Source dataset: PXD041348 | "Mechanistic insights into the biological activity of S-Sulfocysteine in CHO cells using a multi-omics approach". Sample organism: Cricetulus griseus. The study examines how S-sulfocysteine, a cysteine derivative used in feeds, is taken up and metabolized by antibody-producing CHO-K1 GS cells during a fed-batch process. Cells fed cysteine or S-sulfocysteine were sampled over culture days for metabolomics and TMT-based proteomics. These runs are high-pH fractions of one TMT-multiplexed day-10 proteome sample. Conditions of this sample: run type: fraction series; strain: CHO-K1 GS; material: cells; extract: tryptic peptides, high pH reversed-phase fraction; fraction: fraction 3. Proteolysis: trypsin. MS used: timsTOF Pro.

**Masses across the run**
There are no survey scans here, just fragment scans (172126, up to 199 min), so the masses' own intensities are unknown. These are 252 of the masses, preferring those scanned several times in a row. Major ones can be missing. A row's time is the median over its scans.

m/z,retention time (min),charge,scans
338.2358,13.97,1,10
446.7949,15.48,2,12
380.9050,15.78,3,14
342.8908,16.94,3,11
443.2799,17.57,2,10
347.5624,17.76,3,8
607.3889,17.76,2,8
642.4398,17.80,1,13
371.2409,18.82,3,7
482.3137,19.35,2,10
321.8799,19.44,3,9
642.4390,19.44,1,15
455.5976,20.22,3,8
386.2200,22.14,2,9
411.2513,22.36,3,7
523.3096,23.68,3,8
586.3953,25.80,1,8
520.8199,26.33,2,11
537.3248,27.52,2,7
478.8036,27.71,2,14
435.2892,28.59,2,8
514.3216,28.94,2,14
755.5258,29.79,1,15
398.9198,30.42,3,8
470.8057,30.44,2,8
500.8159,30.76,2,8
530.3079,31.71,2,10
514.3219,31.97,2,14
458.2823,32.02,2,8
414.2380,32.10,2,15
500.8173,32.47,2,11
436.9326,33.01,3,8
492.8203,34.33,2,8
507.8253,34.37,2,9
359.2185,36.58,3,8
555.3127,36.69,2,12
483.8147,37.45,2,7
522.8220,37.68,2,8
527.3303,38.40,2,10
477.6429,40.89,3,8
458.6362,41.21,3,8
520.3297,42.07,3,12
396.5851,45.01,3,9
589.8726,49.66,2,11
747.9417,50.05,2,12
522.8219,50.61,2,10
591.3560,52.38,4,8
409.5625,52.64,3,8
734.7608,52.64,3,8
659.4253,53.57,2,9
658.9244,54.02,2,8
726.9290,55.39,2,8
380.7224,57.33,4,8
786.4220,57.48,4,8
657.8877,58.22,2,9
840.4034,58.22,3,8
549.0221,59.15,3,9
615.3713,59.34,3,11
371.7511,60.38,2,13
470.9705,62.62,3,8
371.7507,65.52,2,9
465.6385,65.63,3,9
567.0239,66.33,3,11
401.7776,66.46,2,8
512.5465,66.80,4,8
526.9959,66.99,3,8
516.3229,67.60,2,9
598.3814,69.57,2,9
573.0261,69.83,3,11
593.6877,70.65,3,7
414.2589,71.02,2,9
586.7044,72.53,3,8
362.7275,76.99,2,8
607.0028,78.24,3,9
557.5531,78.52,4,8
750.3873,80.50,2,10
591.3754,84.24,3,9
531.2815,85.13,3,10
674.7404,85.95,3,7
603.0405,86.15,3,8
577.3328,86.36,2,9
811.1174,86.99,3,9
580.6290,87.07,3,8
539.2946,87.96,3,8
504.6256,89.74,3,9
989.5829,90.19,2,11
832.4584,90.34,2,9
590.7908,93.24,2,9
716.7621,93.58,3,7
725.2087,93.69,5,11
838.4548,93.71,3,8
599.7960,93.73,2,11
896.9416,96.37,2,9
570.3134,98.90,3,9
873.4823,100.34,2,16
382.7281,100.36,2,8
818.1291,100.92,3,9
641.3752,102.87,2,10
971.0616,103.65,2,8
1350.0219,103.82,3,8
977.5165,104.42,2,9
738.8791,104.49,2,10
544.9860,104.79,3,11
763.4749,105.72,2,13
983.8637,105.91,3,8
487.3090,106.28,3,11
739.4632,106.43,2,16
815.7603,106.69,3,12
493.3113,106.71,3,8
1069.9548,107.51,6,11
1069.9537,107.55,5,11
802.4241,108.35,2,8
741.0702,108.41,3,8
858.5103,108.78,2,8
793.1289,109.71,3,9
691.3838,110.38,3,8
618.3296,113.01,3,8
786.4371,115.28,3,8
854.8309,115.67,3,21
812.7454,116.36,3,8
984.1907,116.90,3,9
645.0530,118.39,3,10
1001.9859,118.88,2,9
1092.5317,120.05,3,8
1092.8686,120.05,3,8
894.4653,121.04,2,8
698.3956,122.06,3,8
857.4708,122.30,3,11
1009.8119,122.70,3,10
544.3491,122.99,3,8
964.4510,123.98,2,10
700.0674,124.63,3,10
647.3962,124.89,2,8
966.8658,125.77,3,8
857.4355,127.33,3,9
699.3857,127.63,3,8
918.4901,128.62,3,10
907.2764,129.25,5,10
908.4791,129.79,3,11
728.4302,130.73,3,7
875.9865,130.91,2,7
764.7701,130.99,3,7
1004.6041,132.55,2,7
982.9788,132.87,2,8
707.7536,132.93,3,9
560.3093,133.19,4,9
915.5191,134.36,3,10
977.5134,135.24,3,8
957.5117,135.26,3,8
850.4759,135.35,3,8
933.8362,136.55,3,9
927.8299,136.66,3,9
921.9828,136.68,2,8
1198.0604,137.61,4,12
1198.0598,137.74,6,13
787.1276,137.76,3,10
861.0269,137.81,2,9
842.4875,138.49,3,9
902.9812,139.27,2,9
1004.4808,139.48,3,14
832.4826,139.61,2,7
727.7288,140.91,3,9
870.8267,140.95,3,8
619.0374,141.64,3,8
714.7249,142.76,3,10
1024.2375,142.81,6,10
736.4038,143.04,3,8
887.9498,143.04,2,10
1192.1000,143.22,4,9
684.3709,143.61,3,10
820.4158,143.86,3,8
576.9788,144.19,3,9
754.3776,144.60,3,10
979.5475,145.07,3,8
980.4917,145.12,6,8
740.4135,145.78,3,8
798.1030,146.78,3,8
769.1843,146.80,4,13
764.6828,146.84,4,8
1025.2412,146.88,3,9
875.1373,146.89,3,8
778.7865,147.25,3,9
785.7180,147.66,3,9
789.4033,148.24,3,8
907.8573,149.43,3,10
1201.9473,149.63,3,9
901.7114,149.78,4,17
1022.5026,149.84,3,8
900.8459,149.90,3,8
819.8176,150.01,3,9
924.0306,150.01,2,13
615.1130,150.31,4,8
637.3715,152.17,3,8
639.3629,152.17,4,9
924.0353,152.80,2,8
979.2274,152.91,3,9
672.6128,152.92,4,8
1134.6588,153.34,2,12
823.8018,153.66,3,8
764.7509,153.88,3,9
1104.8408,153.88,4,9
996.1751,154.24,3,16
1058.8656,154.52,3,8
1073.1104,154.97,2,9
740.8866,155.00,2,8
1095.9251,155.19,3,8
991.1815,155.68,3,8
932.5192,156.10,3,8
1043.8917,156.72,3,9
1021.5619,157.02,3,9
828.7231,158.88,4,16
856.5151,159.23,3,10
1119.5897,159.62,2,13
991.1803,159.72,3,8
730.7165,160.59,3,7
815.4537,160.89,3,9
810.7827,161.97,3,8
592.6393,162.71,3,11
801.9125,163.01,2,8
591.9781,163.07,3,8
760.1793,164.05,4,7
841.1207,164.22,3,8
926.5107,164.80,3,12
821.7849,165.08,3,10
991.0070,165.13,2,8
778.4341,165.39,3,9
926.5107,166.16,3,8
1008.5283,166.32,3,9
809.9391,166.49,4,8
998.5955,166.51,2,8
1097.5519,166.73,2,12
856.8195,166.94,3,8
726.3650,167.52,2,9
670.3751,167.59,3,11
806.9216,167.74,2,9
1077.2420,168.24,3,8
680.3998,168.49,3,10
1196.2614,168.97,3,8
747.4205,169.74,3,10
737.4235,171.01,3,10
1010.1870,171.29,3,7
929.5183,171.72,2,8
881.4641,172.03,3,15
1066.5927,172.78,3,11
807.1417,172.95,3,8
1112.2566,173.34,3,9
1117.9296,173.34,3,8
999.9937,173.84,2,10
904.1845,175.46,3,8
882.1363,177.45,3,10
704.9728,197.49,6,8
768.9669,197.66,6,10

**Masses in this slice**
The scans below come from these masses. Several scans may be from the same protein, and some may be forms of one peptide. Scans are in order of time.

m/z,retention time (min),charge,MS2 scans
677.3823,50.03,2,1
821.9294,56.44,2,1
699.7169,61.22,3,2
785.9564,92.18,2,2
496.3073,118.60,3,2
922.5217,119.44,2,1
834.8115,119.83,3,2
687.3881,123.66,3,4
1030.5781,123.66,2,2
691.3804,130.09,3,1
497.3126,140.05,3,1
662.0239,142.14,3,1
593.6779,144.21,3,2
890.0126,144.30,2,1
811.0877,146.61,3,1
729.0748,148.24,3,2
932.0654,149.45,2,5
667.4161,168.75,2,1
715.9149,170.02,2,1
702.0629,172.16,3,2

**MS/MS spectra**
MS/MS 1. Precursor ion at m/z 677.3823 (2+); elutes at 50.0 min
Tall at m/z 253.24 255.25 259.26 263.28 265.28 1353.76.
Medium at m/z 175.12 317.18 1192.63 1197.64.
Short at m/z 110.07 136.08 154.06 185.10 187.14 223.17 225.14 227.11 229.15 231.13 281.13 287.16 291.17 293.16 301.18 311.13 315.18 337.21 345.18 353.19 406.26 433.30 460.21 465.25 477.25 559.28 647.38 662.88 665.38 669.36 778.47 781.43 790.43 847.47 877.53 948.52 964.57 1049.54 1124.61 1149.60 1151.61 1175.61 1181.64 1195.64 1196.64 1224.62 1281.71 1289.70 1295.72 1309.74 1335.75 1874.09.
Top hit: (tmtpro)-TALRMSQSR (possible)
From: Nuclear receptor coactivator (I79_019839, G3I8G6), if the peptide is right
Peaks accounted for: 175.12 y(1) +R; 477.25 y(4) +SQS; 948.52 y(8); 406.26 b(1) +(tmtpro)-T; 877.53 b(5); 964.57 b(6) +S; 460.21 y(4)-NH3

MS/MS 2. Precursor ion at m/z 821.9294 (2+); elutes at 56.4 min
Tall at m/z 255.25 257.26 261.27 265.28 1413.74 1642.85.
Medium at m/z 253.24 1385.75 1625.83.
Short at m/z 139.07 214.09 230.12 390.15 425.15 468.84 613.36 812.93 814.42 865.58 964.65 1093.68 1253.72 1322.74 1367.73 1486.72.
Top hit: (tmtpro)-K(tmtpro)GAVEC(cam)C(cam)PN (probable)
From: DnaJ homolog subfamily A member 1 (Dnaja1, Q76G10)
Peaks accounted for: 230.12 y(2) +PN; 390.15 y(3) +C(cam); 865.58 b(3) +(tmtpro)-K(tmtpro)GA; 964.65 b(4) +V; 1093.68 b(5) +E; 1253.72 b(6) +C(cam); 1413.74 b(7) +C(cam); 1385.75 a(7); 812.93 precursor-H2O²⁺

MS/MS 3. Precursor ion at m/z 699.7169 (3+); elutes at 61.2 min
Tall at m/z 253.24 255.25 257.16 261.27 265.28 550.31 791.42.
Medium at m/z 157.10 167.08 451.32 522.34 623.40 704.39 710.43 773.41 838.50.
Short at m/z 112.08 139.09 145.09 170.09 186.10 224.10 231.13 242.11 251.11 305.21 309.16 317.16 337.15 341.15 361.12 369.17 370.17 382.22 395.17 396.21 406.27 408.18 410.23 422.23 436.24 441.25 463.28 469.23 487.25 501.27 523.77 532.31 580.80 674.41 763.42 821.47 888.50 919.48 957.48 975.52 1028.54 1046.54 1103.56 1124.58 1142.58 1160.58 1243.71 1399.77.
Top hit: (tmtpro)-TGSPGSPSAGGVQSTAK(tmtpro) (confident)
From: Dynein light intermediate chain (I79_005807, G3H656)
Peaks accounted for: 451.32 y(1) +K(tmtpro); 623.40 y(3) +TA; 710.43 y(4) +S; 838.50 y(5) +Q; 406.27 b(1) +(tmtpro)-T; 463.28 b(2) +G; 550.31 b(3) +S; 704.39 b(5) +PG; 791.42 b(6) +S; 975.52 b(8) +PS; 1046.54 b(9) +A; 1103.56 b(10) +G; 1160.58 b(11) +G; 821.47 y(5)-NH3; 532.31 b(3)-H2O; 773.41 b(6)-H2O; 957.48 b(8)-H2O; 1028.54 b(9)-H2O; 1142.58 b(11)-H2O; 763.42 a(6); 242.11 int GSP; 370.17 int PSAGG

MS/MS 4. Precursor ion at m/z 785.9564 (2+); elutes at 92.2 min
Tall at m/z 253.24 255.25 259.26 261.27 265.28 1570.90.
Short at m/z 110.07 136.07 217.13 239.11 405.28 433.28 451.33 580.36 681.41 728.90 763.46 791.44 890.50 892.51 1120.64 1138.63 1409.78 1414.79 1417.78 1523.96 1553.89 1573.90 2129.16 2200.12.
Top hit: (tmtpro)-GAPFNVTEK(tmtpro) (probable)
From: Probable RNA-binding protein 19 (Rbm19, G3GU41)
Peaks accounted for: 451.33 y(1) +K(tmtpro); 580.36 y(2) +E; 681.41 y(3) +T; 1138.63 y(7); 433.28 b(2) +(tmtpro)-GA; 791.44 b(5) +PFN; 890.50 b(6) +V; 763.46 y(4)-NH3; 1120.64 y(7)-H2O; 405.28 a(2); 1570.90 precursor

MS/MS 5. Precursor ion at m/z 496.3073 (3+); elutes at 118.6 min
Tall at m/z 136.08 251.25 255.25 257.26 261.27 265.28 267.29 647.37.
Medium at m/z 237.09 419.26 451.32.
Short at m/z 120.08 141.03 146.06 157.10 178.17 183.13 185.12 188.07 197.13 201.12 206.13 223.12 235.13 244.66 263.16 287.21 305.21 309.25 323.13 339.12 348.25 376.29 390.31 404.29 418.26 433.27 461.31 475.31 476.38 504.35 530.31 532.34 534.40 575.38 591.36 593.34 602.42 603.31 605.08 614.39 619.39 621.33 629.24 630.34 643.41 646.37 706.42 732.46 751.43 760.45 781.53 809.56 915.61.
Top hit: (tmtpro)-NLDLLYK(tmtpro) (confident)
From: Dynein light intermediate chain (I79_005807, G3H656)
Peaks accounted for: 451.32 y(1) +K(tmtpro); 614.39 y(2) +Y; 419.26 b(1) +(tmtpro)-N; 532.34 b(2) +L; 647.37 b(3) +D; 760.45 b(4) +L; 630.34 b(3)-NH3; 504.35 a(2); 732.46 a(4); 136.08 Y immonium; 305.21 whole tag

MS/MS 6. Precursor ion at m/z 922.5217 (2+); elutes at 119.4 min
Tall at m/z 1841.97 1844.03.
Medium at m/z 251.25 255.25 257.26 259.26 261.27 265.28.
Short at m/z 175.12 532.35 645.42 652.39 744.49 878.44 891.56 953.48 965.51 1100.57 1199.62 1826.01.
Top hit: (tmtpro)-NILVFGEDGSGK(tmtpro) (probable)
From: Dynein light intermediate chain (I79_005807, G3H656)
Peaks accounted for: 652.39 y(4); 953.48 y(7) +GED; 1100.57 y(8) +F; 1199.62 y(9) +V; 532.35 b(2) +(tmtpro)-NI; 645.42 b(3) +L; 744.49 b(4) +V; 891.56 b(5) +F

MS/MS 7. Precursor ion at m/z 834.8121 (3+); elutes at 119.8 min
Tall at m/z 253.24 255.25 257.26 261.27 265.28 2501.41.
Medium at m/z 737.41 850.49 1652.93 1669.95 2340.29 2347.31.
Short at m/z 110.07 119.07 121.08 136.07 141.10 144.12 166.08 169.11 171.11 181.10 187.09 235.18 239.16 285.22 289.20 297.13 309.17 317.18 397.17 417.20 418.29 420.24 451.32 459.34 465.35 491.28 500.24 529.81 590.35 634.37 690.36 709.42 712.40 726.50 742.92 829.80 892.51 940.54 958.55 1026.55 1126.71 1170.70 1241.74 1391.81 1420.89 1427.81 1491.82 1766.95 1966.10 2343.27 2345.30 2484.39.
Top hit: (tmtpro)-DAVFIPAGWDNEK(tmtpro)K(tmtpro) (probable)
From: Dynein light intermediate chain (I79_005807, G3H656)
Peaks accounted for: 451.32 y(1) +K(tmtpro); 1126.71 y(4) +NEK(tmtpro); 1241.74 y(5) +D; 1427.81 y(6) +W; 742.92 y(7)²⁺ +G; 1652.93 y(9) +PA; 420.24 b(1) +(tmtpro)-D; 491.28 b(2) +A; 590.35 b(3) +V; 737.41 b(4) +F; 850.49 b(5) +I; 1026.55 b(13)²⁺; 709.42 a(4)

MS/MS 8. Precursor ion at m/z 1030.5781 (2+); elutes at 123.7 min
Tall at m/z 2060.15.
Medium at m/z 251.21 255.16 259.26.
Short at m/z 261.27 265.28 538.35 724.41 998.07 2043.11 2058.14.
Top hit: (tmtpro)-QISQAYEVLADSK(tmtpro) (possible)
From: DnaJ homolog subfamily A member 1 (Dnaja1, Q76G10), if the peptide is right
Peaks accounted for: 538.35 y(2) +SK(tmtpro); 724.41 y(4) +AD; 2060.15 precursor

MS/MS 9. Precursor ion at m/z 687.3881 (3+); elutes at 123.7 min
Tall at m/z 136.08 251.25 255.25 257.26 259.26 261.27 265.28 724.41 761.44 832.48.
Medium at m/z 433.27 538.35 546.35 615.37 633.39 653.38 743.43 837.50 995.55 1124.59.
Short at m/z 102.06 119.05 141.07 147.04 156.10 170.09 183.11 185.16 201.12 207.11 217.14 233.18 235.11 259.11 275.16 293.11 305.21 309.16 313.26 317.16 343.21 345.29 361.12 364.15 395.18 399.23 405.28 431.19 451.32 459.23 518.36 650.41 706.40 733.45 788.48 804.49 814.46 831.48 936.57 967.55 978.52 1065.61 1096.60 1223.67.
Top hit: (tmtpro)-QISQAYEVLADSK(tmtpro) (confident)
From: DnaJ homolog subfamily A member 1 (Dnaja1, Q76G10)
Peaks accounted for: 451.32 y(1) +K(tmtpro); 538.35 y(2) +S; 653.38 y(3) +D; 724.41 y(4) +A; 837.50 y(5) +L; 936.57 y(6) +V; 1065.61 y(7) +E; 433.27 b(1) +(tmtpro)-Q; 546.35 b(2) +I; 633.39 b(3) +S; 761.44 b(4) +Q; 832.48 b(5) +A; 995.55 b(6) +Y; 1124.59 b(7) +E; 706.40 y(4)-H2O; 615.37 b(3)-H2O; 743.43 b(4)-H2O; 978.52 b(6)-NH3; 405.28 a(1); 518.36 a(2); 733.45 a(4); 804.49 a(5); 967.55 a(6); 1096.60 a(7); 183.11 int IS-H2O; 201.12 int IS; 207.11 int AY-CO; 235.11 int AY; 293.11 int YE; 364.15 int AYE; 136.08 Y immonium; 305.21 whole tag

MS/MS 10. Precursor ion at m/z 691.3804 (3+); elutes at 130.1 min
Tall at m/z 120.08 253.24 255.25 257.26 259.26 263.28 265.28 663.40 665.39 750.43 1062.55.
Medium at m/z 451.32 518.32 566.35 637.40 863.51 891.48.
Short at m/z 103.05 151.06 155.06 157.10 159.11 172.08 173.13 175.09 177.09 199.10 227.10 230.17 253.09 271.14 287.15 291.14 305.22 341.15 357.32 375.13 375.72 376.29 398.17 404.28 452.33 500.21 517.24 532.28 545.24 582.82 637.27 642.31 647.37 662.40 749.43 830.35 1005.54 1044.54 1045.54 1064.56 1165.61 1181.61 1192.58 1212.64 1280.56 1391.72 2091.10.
Top hit: (tmtpro)-VNFPENGFLSPDK(tmtpro) (confident)
From: DnaJ homolog subfamily A member 1 (Dnaja1, Q76G10)
Peaks accounted for: 451.32 y(1) +K(tmtpro); 566.35 y(2) +D; 663.40 y(3) +P; 750.43 y(4) +S; 375.72 y(4)²⁺; 863.51 y(5) +L; 404.28 b(1) +(tmtpro)-V; 518.32 b(2) +N; 665.39 b(3) +F; 891.48 b(5) +PE; 1005.54 b(6) +N; 1062.55 b(7) +G; 582.82 y(8)-NH3²⁺; 647.37 b(3)-H2O; 1044.54 b(7)-H2O; 1045.54 b(7)-NH3; 1192.58 b(8)-NH3; 1391.72 b(10)-H2O; 376.29 a(1); 637.40 a(3); 199.10 int PE-CO; 227.10 int PE; 341.15 int PEN; 398.17 int PENG; 120.08 F immonium; 305.22 whole tag

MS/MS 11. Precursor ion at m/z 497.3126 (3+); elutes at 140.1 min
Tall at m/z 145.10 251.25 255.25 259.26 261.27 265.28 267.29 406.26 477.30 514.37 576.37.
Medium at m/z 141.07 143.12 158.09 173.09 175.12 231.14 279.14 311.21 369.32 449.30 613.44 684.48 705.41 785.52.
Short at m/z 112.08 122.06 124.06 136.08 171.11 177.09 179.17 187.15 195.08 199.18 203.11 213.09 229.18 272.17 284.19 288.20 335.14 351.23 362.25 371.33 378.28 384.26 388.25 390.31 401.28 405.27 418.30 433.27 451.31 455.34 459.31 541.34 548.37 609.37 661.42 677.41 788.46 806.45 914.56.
Top hit: (tmtpro)-TAVETAVLLLR (confident)
From: T-complex protein 1 subunit gamma (Cct3, G3HG83)
Peaks accounted for: 175.12 y(1) +R; 288.20 y(2) +L; 401.28 y(3) +L; 514.37 y(4) +L; 613.44 y(5) +V; 684.48 y(6) +A; 785.52 y(7) +T; 914.56 y(8) +E; 406.26 b(1) +(tmtpro)-T; 477.30 b(2) +A; 576.37 b(3) +V; 705.41 b(4) +E; 806.45 b(5) +T; 158.09 y(1)-NH3; 384.26 y(3)-NH3; 788.46 b(5)-H2O; 449.30 a(2); 548.37 a(3); 677.41 a(4); 284.19 int AVL

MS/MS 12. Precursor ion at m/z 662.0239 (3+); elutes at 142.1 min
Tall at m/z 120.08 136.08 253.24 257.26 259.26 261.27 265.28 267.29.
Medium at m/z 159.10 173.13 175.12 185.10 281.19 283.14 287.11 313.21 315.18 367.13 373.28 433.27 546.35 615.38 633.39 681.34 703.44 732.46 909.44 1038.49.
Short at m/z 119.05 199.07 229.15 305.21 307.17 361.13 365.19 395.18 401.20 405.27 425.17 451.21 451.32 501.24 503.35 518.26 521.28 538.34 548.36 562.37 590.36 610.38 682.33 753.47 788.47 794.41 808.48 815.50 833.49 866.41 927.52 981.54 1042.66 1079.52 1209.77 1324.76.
Top hit: (tmtpro)-QLSVTLEDLYNGATR (confident)
From: DnaJ homolog subfamily A member 1 (Dnaja1, Q76G10)
Peaks accounted for: 175.12 y(1) +R; 518.26 y(5); 681.34 y(6) +Y; 794.41 y(7) +L; 909.44 y(8) +D; 1038.49 y(9) +E; 433.27 b(1) +(tmtpro)-Q; 546.35 b(2) +L; 633.39 b(3) +S; 732.46 b(4) +V; 833.49 b(5) +T; 501.24 y(5)-NH3; 615.38 b(3)-H2O; 815.50 b(5)-H2O; 405.27 a(1); 136.08 Y immonium; 305.21 whole tag

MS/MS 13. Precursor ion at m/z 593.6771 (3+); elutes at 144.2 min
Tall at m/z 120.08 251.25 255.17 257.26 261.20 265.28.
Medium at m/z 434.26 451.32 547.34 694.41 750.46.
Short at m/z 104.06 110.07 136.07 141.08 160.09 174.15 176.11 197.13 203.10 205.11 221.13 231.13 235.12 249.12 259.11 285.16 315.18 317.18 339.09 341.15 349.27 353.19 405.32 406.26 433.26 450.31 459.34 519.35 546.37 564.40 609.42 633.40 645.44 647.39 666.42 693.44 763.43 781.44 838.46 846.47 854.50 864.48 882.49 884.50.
Top hit: (tmtpro)-ELFSTFGELK(tmtpro) (confident)
From: Probable RNA-binding protein 19 (Rbm19, G3GU41)
Peaks accounted for: 451.32 y(1) +K(tmtpro); 564.40 y(2) +L; 693.44 y(3) +E; 750.46 y(4) +G; 434.26 b(1) +(tmtpro)-E; 547.34 b(2) +L; 694.41 b(3) +F; 781.44 b(4) +S; 882.49 b(5) +T; 763.43 b(4)-H2O; 864.48 b(5)-H2O; 406.26 a(1); 519.35 a(2); 666.42 a(3); 854.50 a(5); 221.13 int TF-CO; 249.12 int TF; 120.08 F immonium

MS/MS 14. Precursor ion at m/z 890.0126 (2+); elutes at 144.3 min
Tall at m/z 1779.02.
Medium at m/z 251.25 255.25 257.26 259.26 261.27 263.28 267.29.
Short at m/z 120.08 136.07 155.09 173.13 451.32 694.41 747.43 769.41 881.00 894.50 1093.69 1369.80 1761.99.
Top hit: (tmtpro)-ELFSTFGELK(tmtpro) (possible)
From: Probable RNA-binding protein 19 (Rbm19, G3GU41), if the peptide is right
Peaks accounted for: 451.32 y(1) +K(tmtpro); 694.41 b(3) +(tmtpro)-ELF; 881.00 precursor-H2O²⁺; 1779.02 precursor; 120.08 F immonium

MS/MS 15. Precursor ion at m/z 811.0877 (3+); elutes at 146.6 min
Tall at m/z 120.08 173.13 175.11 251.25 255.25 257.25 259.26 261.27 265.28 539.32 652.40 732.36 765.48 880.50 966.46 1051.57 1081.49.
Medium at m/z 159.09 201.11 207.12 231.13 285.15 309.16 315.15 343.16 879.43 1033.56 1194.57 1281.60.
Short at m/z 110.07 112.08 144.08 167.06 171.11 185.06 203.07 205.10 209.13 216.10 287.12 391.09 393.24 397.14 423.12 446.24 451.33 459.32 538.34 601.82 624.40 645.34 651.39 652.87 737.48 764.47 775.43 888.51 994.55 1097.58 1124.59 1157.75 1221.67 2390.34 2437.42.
Top hit: (tmtpro)-SFLIDNGVSLDSFSQAAAER (confident)
From: Probable RNA-binding protein 19 (Rbm19, G3GU41)
Peaks accounted for: 446.24 y(4); 645.34 y(6) +QA; 732.36 y(7) +S; 879.43 y(8) +F; 966.46 y(9) +S; 1081.49 y(10) +D; 1194.57 y(11) +L; 1281.60 y(12) +S; 539.32 b(2) +(tmtpro)-SF; 652.40 b(3) +L; 765.48 b(4) +I; 880.50 b(5) +D; 994.55 b(6) +N; 1051.57 b(7) +G; 1033.56 b(7)-H2O; 624.40 a(3); 737.48 a(4); 112.08 R-NH3 immonium; 120.08 F immonium

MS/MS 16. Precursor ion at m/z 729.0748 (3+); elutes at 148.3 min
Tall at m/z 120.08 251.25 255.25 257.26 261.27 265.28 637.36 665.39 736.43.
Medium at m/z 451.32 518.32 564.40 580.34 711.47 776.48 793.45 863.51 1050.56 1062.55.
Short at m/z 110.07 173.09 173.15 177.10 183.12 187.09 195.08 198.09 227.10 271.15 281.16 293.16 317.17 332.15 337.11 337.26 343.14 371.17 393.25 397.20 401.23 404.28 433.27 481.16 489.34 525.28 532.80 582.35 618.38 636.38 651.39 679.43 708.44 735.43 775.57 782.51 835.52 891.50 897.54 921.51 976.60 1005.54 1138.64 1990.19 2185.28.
Against scan 10, this peptide measures about 113.08 Da heavier. The peaks in common include scan 10's b(1), b(2), b(3), b(5), b(6) and b(7). Shifted by that mass: that scan's y(1) to 564.40 (y(2) here), y(2) to 679.43 (y(3) here), y(3) to 776.48 (y(4) here), y(4) to 863.51 (y(5) here), y(5) to 976.60 (y(6) here).
Top hit: (tmtpro)-VNFPENGFLSPDK(tmtpro)L (confident)
From: DnaJ homolog subfamily A member 1 (Dnaja1, Q76G10)
Peaks accounted for: 564.40 y(2) +K(tmtpro)L; 679.43 y(3) +D; 776.48 y(4) +P; 863.51 y(5) +S; 976.60 y(6) +L; 404.28 b(1) +(tmtpro)-V; 518.32 b(2) +N; 665.39 b(3) +F; 891.50 b(5) +PE; 1005.54 b(6) +N; 1062.55 b(7) +G; 120.08 F immonium

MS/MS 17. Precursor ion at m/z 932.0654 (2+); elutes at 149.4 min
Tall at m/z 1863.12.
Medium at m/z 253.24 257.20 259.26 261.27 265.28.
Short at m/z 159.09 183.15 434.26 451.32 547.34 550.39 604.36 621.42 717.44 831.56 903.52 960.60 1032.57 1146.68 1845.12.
Top hit: (tmtpro)-ELGIWEPLAVK(tmtpro) (confident)
From: T-complex protein 1 subunit gamma (Cct3, G3HG83)
Peaks accounted for: 451.32 y(1) +K(tmtpro); 550.39 y(2) +V; 621.42 y(3) +A; 831.56 y(5) +PL; 960.60 y(6) +E; 1146.68 y(7) +W; 434.26 b(1) +(tmtpro)-E; 547.34 b(2) +L; 604.36 b(3) +G; 717.44 b(4) +I; 903.52 b(5) +W; 1032.57 b(6) +E; 1863.12 precursor

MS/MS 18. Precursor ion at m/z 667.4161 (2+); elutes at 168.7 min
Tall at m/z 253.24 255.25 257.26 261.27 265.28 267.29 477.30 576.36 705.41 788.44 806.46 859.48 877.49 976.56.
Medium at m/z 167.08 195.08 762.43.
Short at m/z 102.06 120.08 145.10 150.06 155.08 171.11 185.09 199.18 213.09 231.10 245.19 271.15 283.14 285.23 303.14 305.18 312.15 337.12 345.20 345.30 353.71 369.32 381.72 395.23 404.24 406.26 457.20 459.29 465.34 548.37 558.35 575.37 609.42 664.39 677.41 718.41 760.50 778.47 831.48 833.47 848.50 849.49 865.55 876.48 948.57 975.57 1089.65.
Relative to scan 11, this peptide measures about 156.10 Da lighter. Recurring here: scan 11's b(1), b(2), b(3), b(4) and b(5). Moved by the same mass: that scan's y(3) to 245.19 (y(2) here).
Top hit: (tmtpro)-TAVETAVLLL (confident)
From: T-complex protein 1 subunit gamma (Cct3, G3HG83)
Peaks accounted for: 245.19 y(2) +LL; 406.26 b(1) +(tmtpro)-T; 477.30 b(2) +A; 576.36 b(3) +V; 705.41 b(4) +E; 806.46 b(5) +T; 877.49 b(6) +A; 976.56 b(7) +V; 1089.65 b(8) +L; 459.29 b(2)-H2O; 788.44 b(5)-H2O; 859.48 b(6)-H2O; 548.37 a(3); 677.41 a(4); 849.49 a(6); 948.57 a(7); 171.11 int AV; 102.06 E immonium

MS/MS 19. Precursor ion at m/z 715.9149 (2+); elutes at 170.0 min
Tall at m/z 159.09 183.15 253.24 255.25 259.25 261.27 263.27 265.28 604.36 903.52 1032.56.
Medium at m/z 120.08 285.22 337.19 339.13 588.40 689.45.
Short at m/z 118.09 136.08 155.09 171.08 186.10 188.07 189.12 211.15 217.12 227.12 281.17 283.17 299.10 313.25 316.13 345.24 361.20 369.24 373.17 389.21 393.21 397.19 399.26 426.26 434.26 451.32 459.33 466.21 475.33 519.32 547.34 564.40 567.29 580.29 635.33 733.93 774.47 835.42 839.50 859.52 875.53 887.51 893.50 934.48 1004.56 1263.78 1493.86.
Against scan 17, this peptide measures about 432.30 Da lighter. Recurring here: that scan's b(1), b(2), b(3), b(5) and b(6). Shifted by that mass: that scan's y(2) to 118.09 (y(1) here), y(3) to 189.12 (y(2) here), y(5) to 399.26 (y(4) here).
Top hit: (tmtpro)-ELGIWEPLAV (confident)
From: T-complex protein 1 subunit gamma (Cct3, G3HG83)
Peaks accounted for: 118.09 y(1) +V; 189.12 y(2) +A; 399.26 y(4) +PL; 434.26 b(1) +(tmtpro)-E; 547.34 b(2) +L; 604.36 b(3) +G; 903.52 b(5) +IW; 1032.56 b(6) +E; 875.53 a(5); 159.09 W immonium

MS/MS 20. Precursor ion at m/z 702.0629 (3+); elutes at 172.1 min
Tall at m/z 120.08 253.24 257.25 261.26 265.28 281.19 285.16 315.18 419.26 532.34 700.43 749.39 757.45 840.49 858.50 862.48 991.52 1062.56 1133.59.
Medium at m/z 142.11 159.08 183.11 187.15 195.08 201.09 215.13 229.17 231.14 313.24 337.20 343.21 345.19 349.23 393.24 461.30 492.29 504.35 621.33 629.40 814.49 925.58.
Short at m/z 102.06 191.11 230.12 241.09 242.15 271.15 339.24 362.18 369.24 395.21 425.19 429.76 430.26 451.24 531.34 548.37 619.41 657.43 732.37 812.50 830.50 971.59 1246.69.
Top hit: (tmtpro)-NLPAGTLAAELQEIFGR (confident)
From: Probable RNA-binding protein 19 (Rbm19, G3GU41)
Peaks accounted for: 492.29 y(4); 621.33 y(5) +E; 749.39 y(6) +Q; 862.48 y(7) +L; 991.52 y(8) +E; 1062.56 y(9) +A; 1133.59 y(10) +A; 1246.69 y(11) +L; 419.26 b(1) +(tmtpro)-N; 532.34 b(2) +L; 629.40 b(3) +P; 700.43 b(4) +A; 757.45 b(5) +G; 858.50 b(6) +T; 971.59 b(7) +L; 362.18 y(3)-NH3; 732.37 y(6)-NH3; 840.49 b(6)-H2O; 504.35 a(2); 242.15 int LQ; 102.06 E immonium; 120.08 F immonium

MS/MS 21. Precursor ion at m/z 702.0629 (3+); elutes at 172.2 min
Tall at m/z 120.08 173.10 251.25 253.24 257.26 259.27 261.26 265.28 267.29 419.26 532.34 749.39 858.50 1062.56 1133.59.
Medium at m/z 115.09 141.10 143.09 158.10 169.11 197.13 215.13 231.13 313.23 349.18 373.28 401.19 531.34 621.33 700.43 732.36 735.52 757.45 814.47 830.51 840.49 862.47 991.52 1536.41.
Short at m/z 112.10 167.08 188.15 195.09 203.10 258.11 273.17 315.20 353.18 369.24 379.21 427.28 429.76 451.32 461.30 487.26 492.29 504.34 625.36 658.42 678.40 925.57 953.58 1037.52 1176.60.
Same precursor as scan 20 and at about the same time. Shared peaks include that scan's b(6), y(4), y(5), y(6), y(7), y(8), y(9) and y(10).
Top hit: (tmtpro)-NLPAGTLAAELQEIFGR (confident)
From: Probable RNA-binding protein 19 (Rbm19, G3GU41)
Peaks accounted for: 379.21 y(3) +FGR; 492.29 y(4) +I; 621.33 y(5) +E; 749.39 y(6) +Q; 862.47 y(7) +L; 991.52 y(8) +E; 1062.56 y(9) +A; 1133.59 y(10) +A; 419.26 b(1) +(tmtpro)-N; 532.34 b(2) +L; 700.43 b(4) +PA; 757.45 b(5) +G; 858.50 b(6) +T; 732.36 y(6)-NH3; 487.26 y(8)-H2O²⁺; 840.49 b(6)-H2O; 953.58 b(7)-H2O; 504.34 a(2); 830.51 a(6); 120.08 F immonium

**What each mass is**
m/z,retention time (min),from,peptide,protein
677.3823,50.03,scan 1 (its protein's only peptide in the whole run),(tmtpro)-TALRMSQSR (only a guess),"Nuclear receptor coactivator (G3I8G6), if the peptide is right (rests on one peptide)"
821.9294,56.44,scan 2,(tmtpro)-K(tmtpro)GAVEC(cam)C(cam)PN,Dnaja1
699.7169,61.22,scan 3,(tmtpro)-TGSPGSPSAGGVQSTAK(tmtpro),Dynein light intermediate chain (G3H656)
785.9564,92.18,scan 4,(tmtpro)-GAPFNVTEK(tmtpro),Rbm19
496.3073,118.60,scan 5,(tmtpro)-NLDLLYK(tmtpro),Dynein light intermediate chain (G3H656)
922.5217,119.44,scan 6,(tmtpro)-NILVFGEDGSGK(tmtpro),Dynein light intermediate chain (G3H656)
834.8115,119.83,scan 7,(tmtpro)-DAVFIPAGWDNEK(tmtpro)K(tmtpro),Dynein light intermediate chain (G3H656)
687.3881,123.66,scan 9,(tmtpro)-QISQAYEVLADSK(tmtpro),Dnaja1
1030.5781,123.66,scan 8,(tmtpro)-QISQAYEVLADSK(tmtpro) (uncertain),"Dnaja1, if the peptide is right"
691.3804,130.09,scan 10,(tmtpro)-VNFPENGFLSPDK(tmtpro),Dnaja1
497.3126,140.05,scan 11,(tmtpro)-TAVETAVLLLR,Cct3
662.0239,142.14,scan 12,(tmtpro)-QLSVTLEDLYNGATR,Dnaja1
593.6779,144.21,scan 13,(tmtpro)-ELFSTFGELK(tmtpro),Rbm19
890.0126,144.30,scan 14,(tmtpro)-ELFSTFGELK(tmtpro) (uncertain),"Rbm19, if the peptide is right"
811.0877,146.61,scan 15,(tmtpro)-SFLIDNGVSLDSFSQAAAER,Rbm19
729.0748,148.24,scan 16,(tmtpro)-VNFPENGFLSPDK(tmtpro)L,Dnaja1
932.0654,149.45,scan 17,(tmtpro)-ELGIWEPLAVK(tmtpro),Cct3
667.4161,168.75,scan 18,(tmtpro)-TAVETAVLLL,Cct3
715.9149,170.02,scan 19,(tmtpro)-ELGIWEPLAV,Cct3
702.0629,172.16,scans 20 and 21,(tmtpro)-NLPAGTLAAELQEIFGR,Rbm19

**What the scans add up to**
- Scans 2, 9, 10, 12 and 16: 5 peptides of DnaJ homolog subfamily A member 1 (Dnaja1, Q76G10). These scans cover residues 47-59, 110-124, 144-152 and 326-339 of its 397 residues. Scan 8 may belong here too.
- Scans 3, 5, 6 and 7: 4 peptides of Dynein light intermediate chain (I79_005807, G3H656). These scans cover residues 210-221, 433-439, 460-473 and 568-584 of its 619 residues.
- Scans 4, 13, 15, 20 and 21: 4 peptides of Probable RNA-binding protein 19 (Rbm19, G3GU41). These scans cover residues 299-307, 562-581, 590-606 and 843-852 of its 954 residues. Scan 14 may belong here too.
- Scans 11, 17, 18 and 19: 4 peptides of T-complex protein 1 subunit gamma (Cct3, G3HG83). These scans cover residues 492-502 and 508-518 of its 545 residues.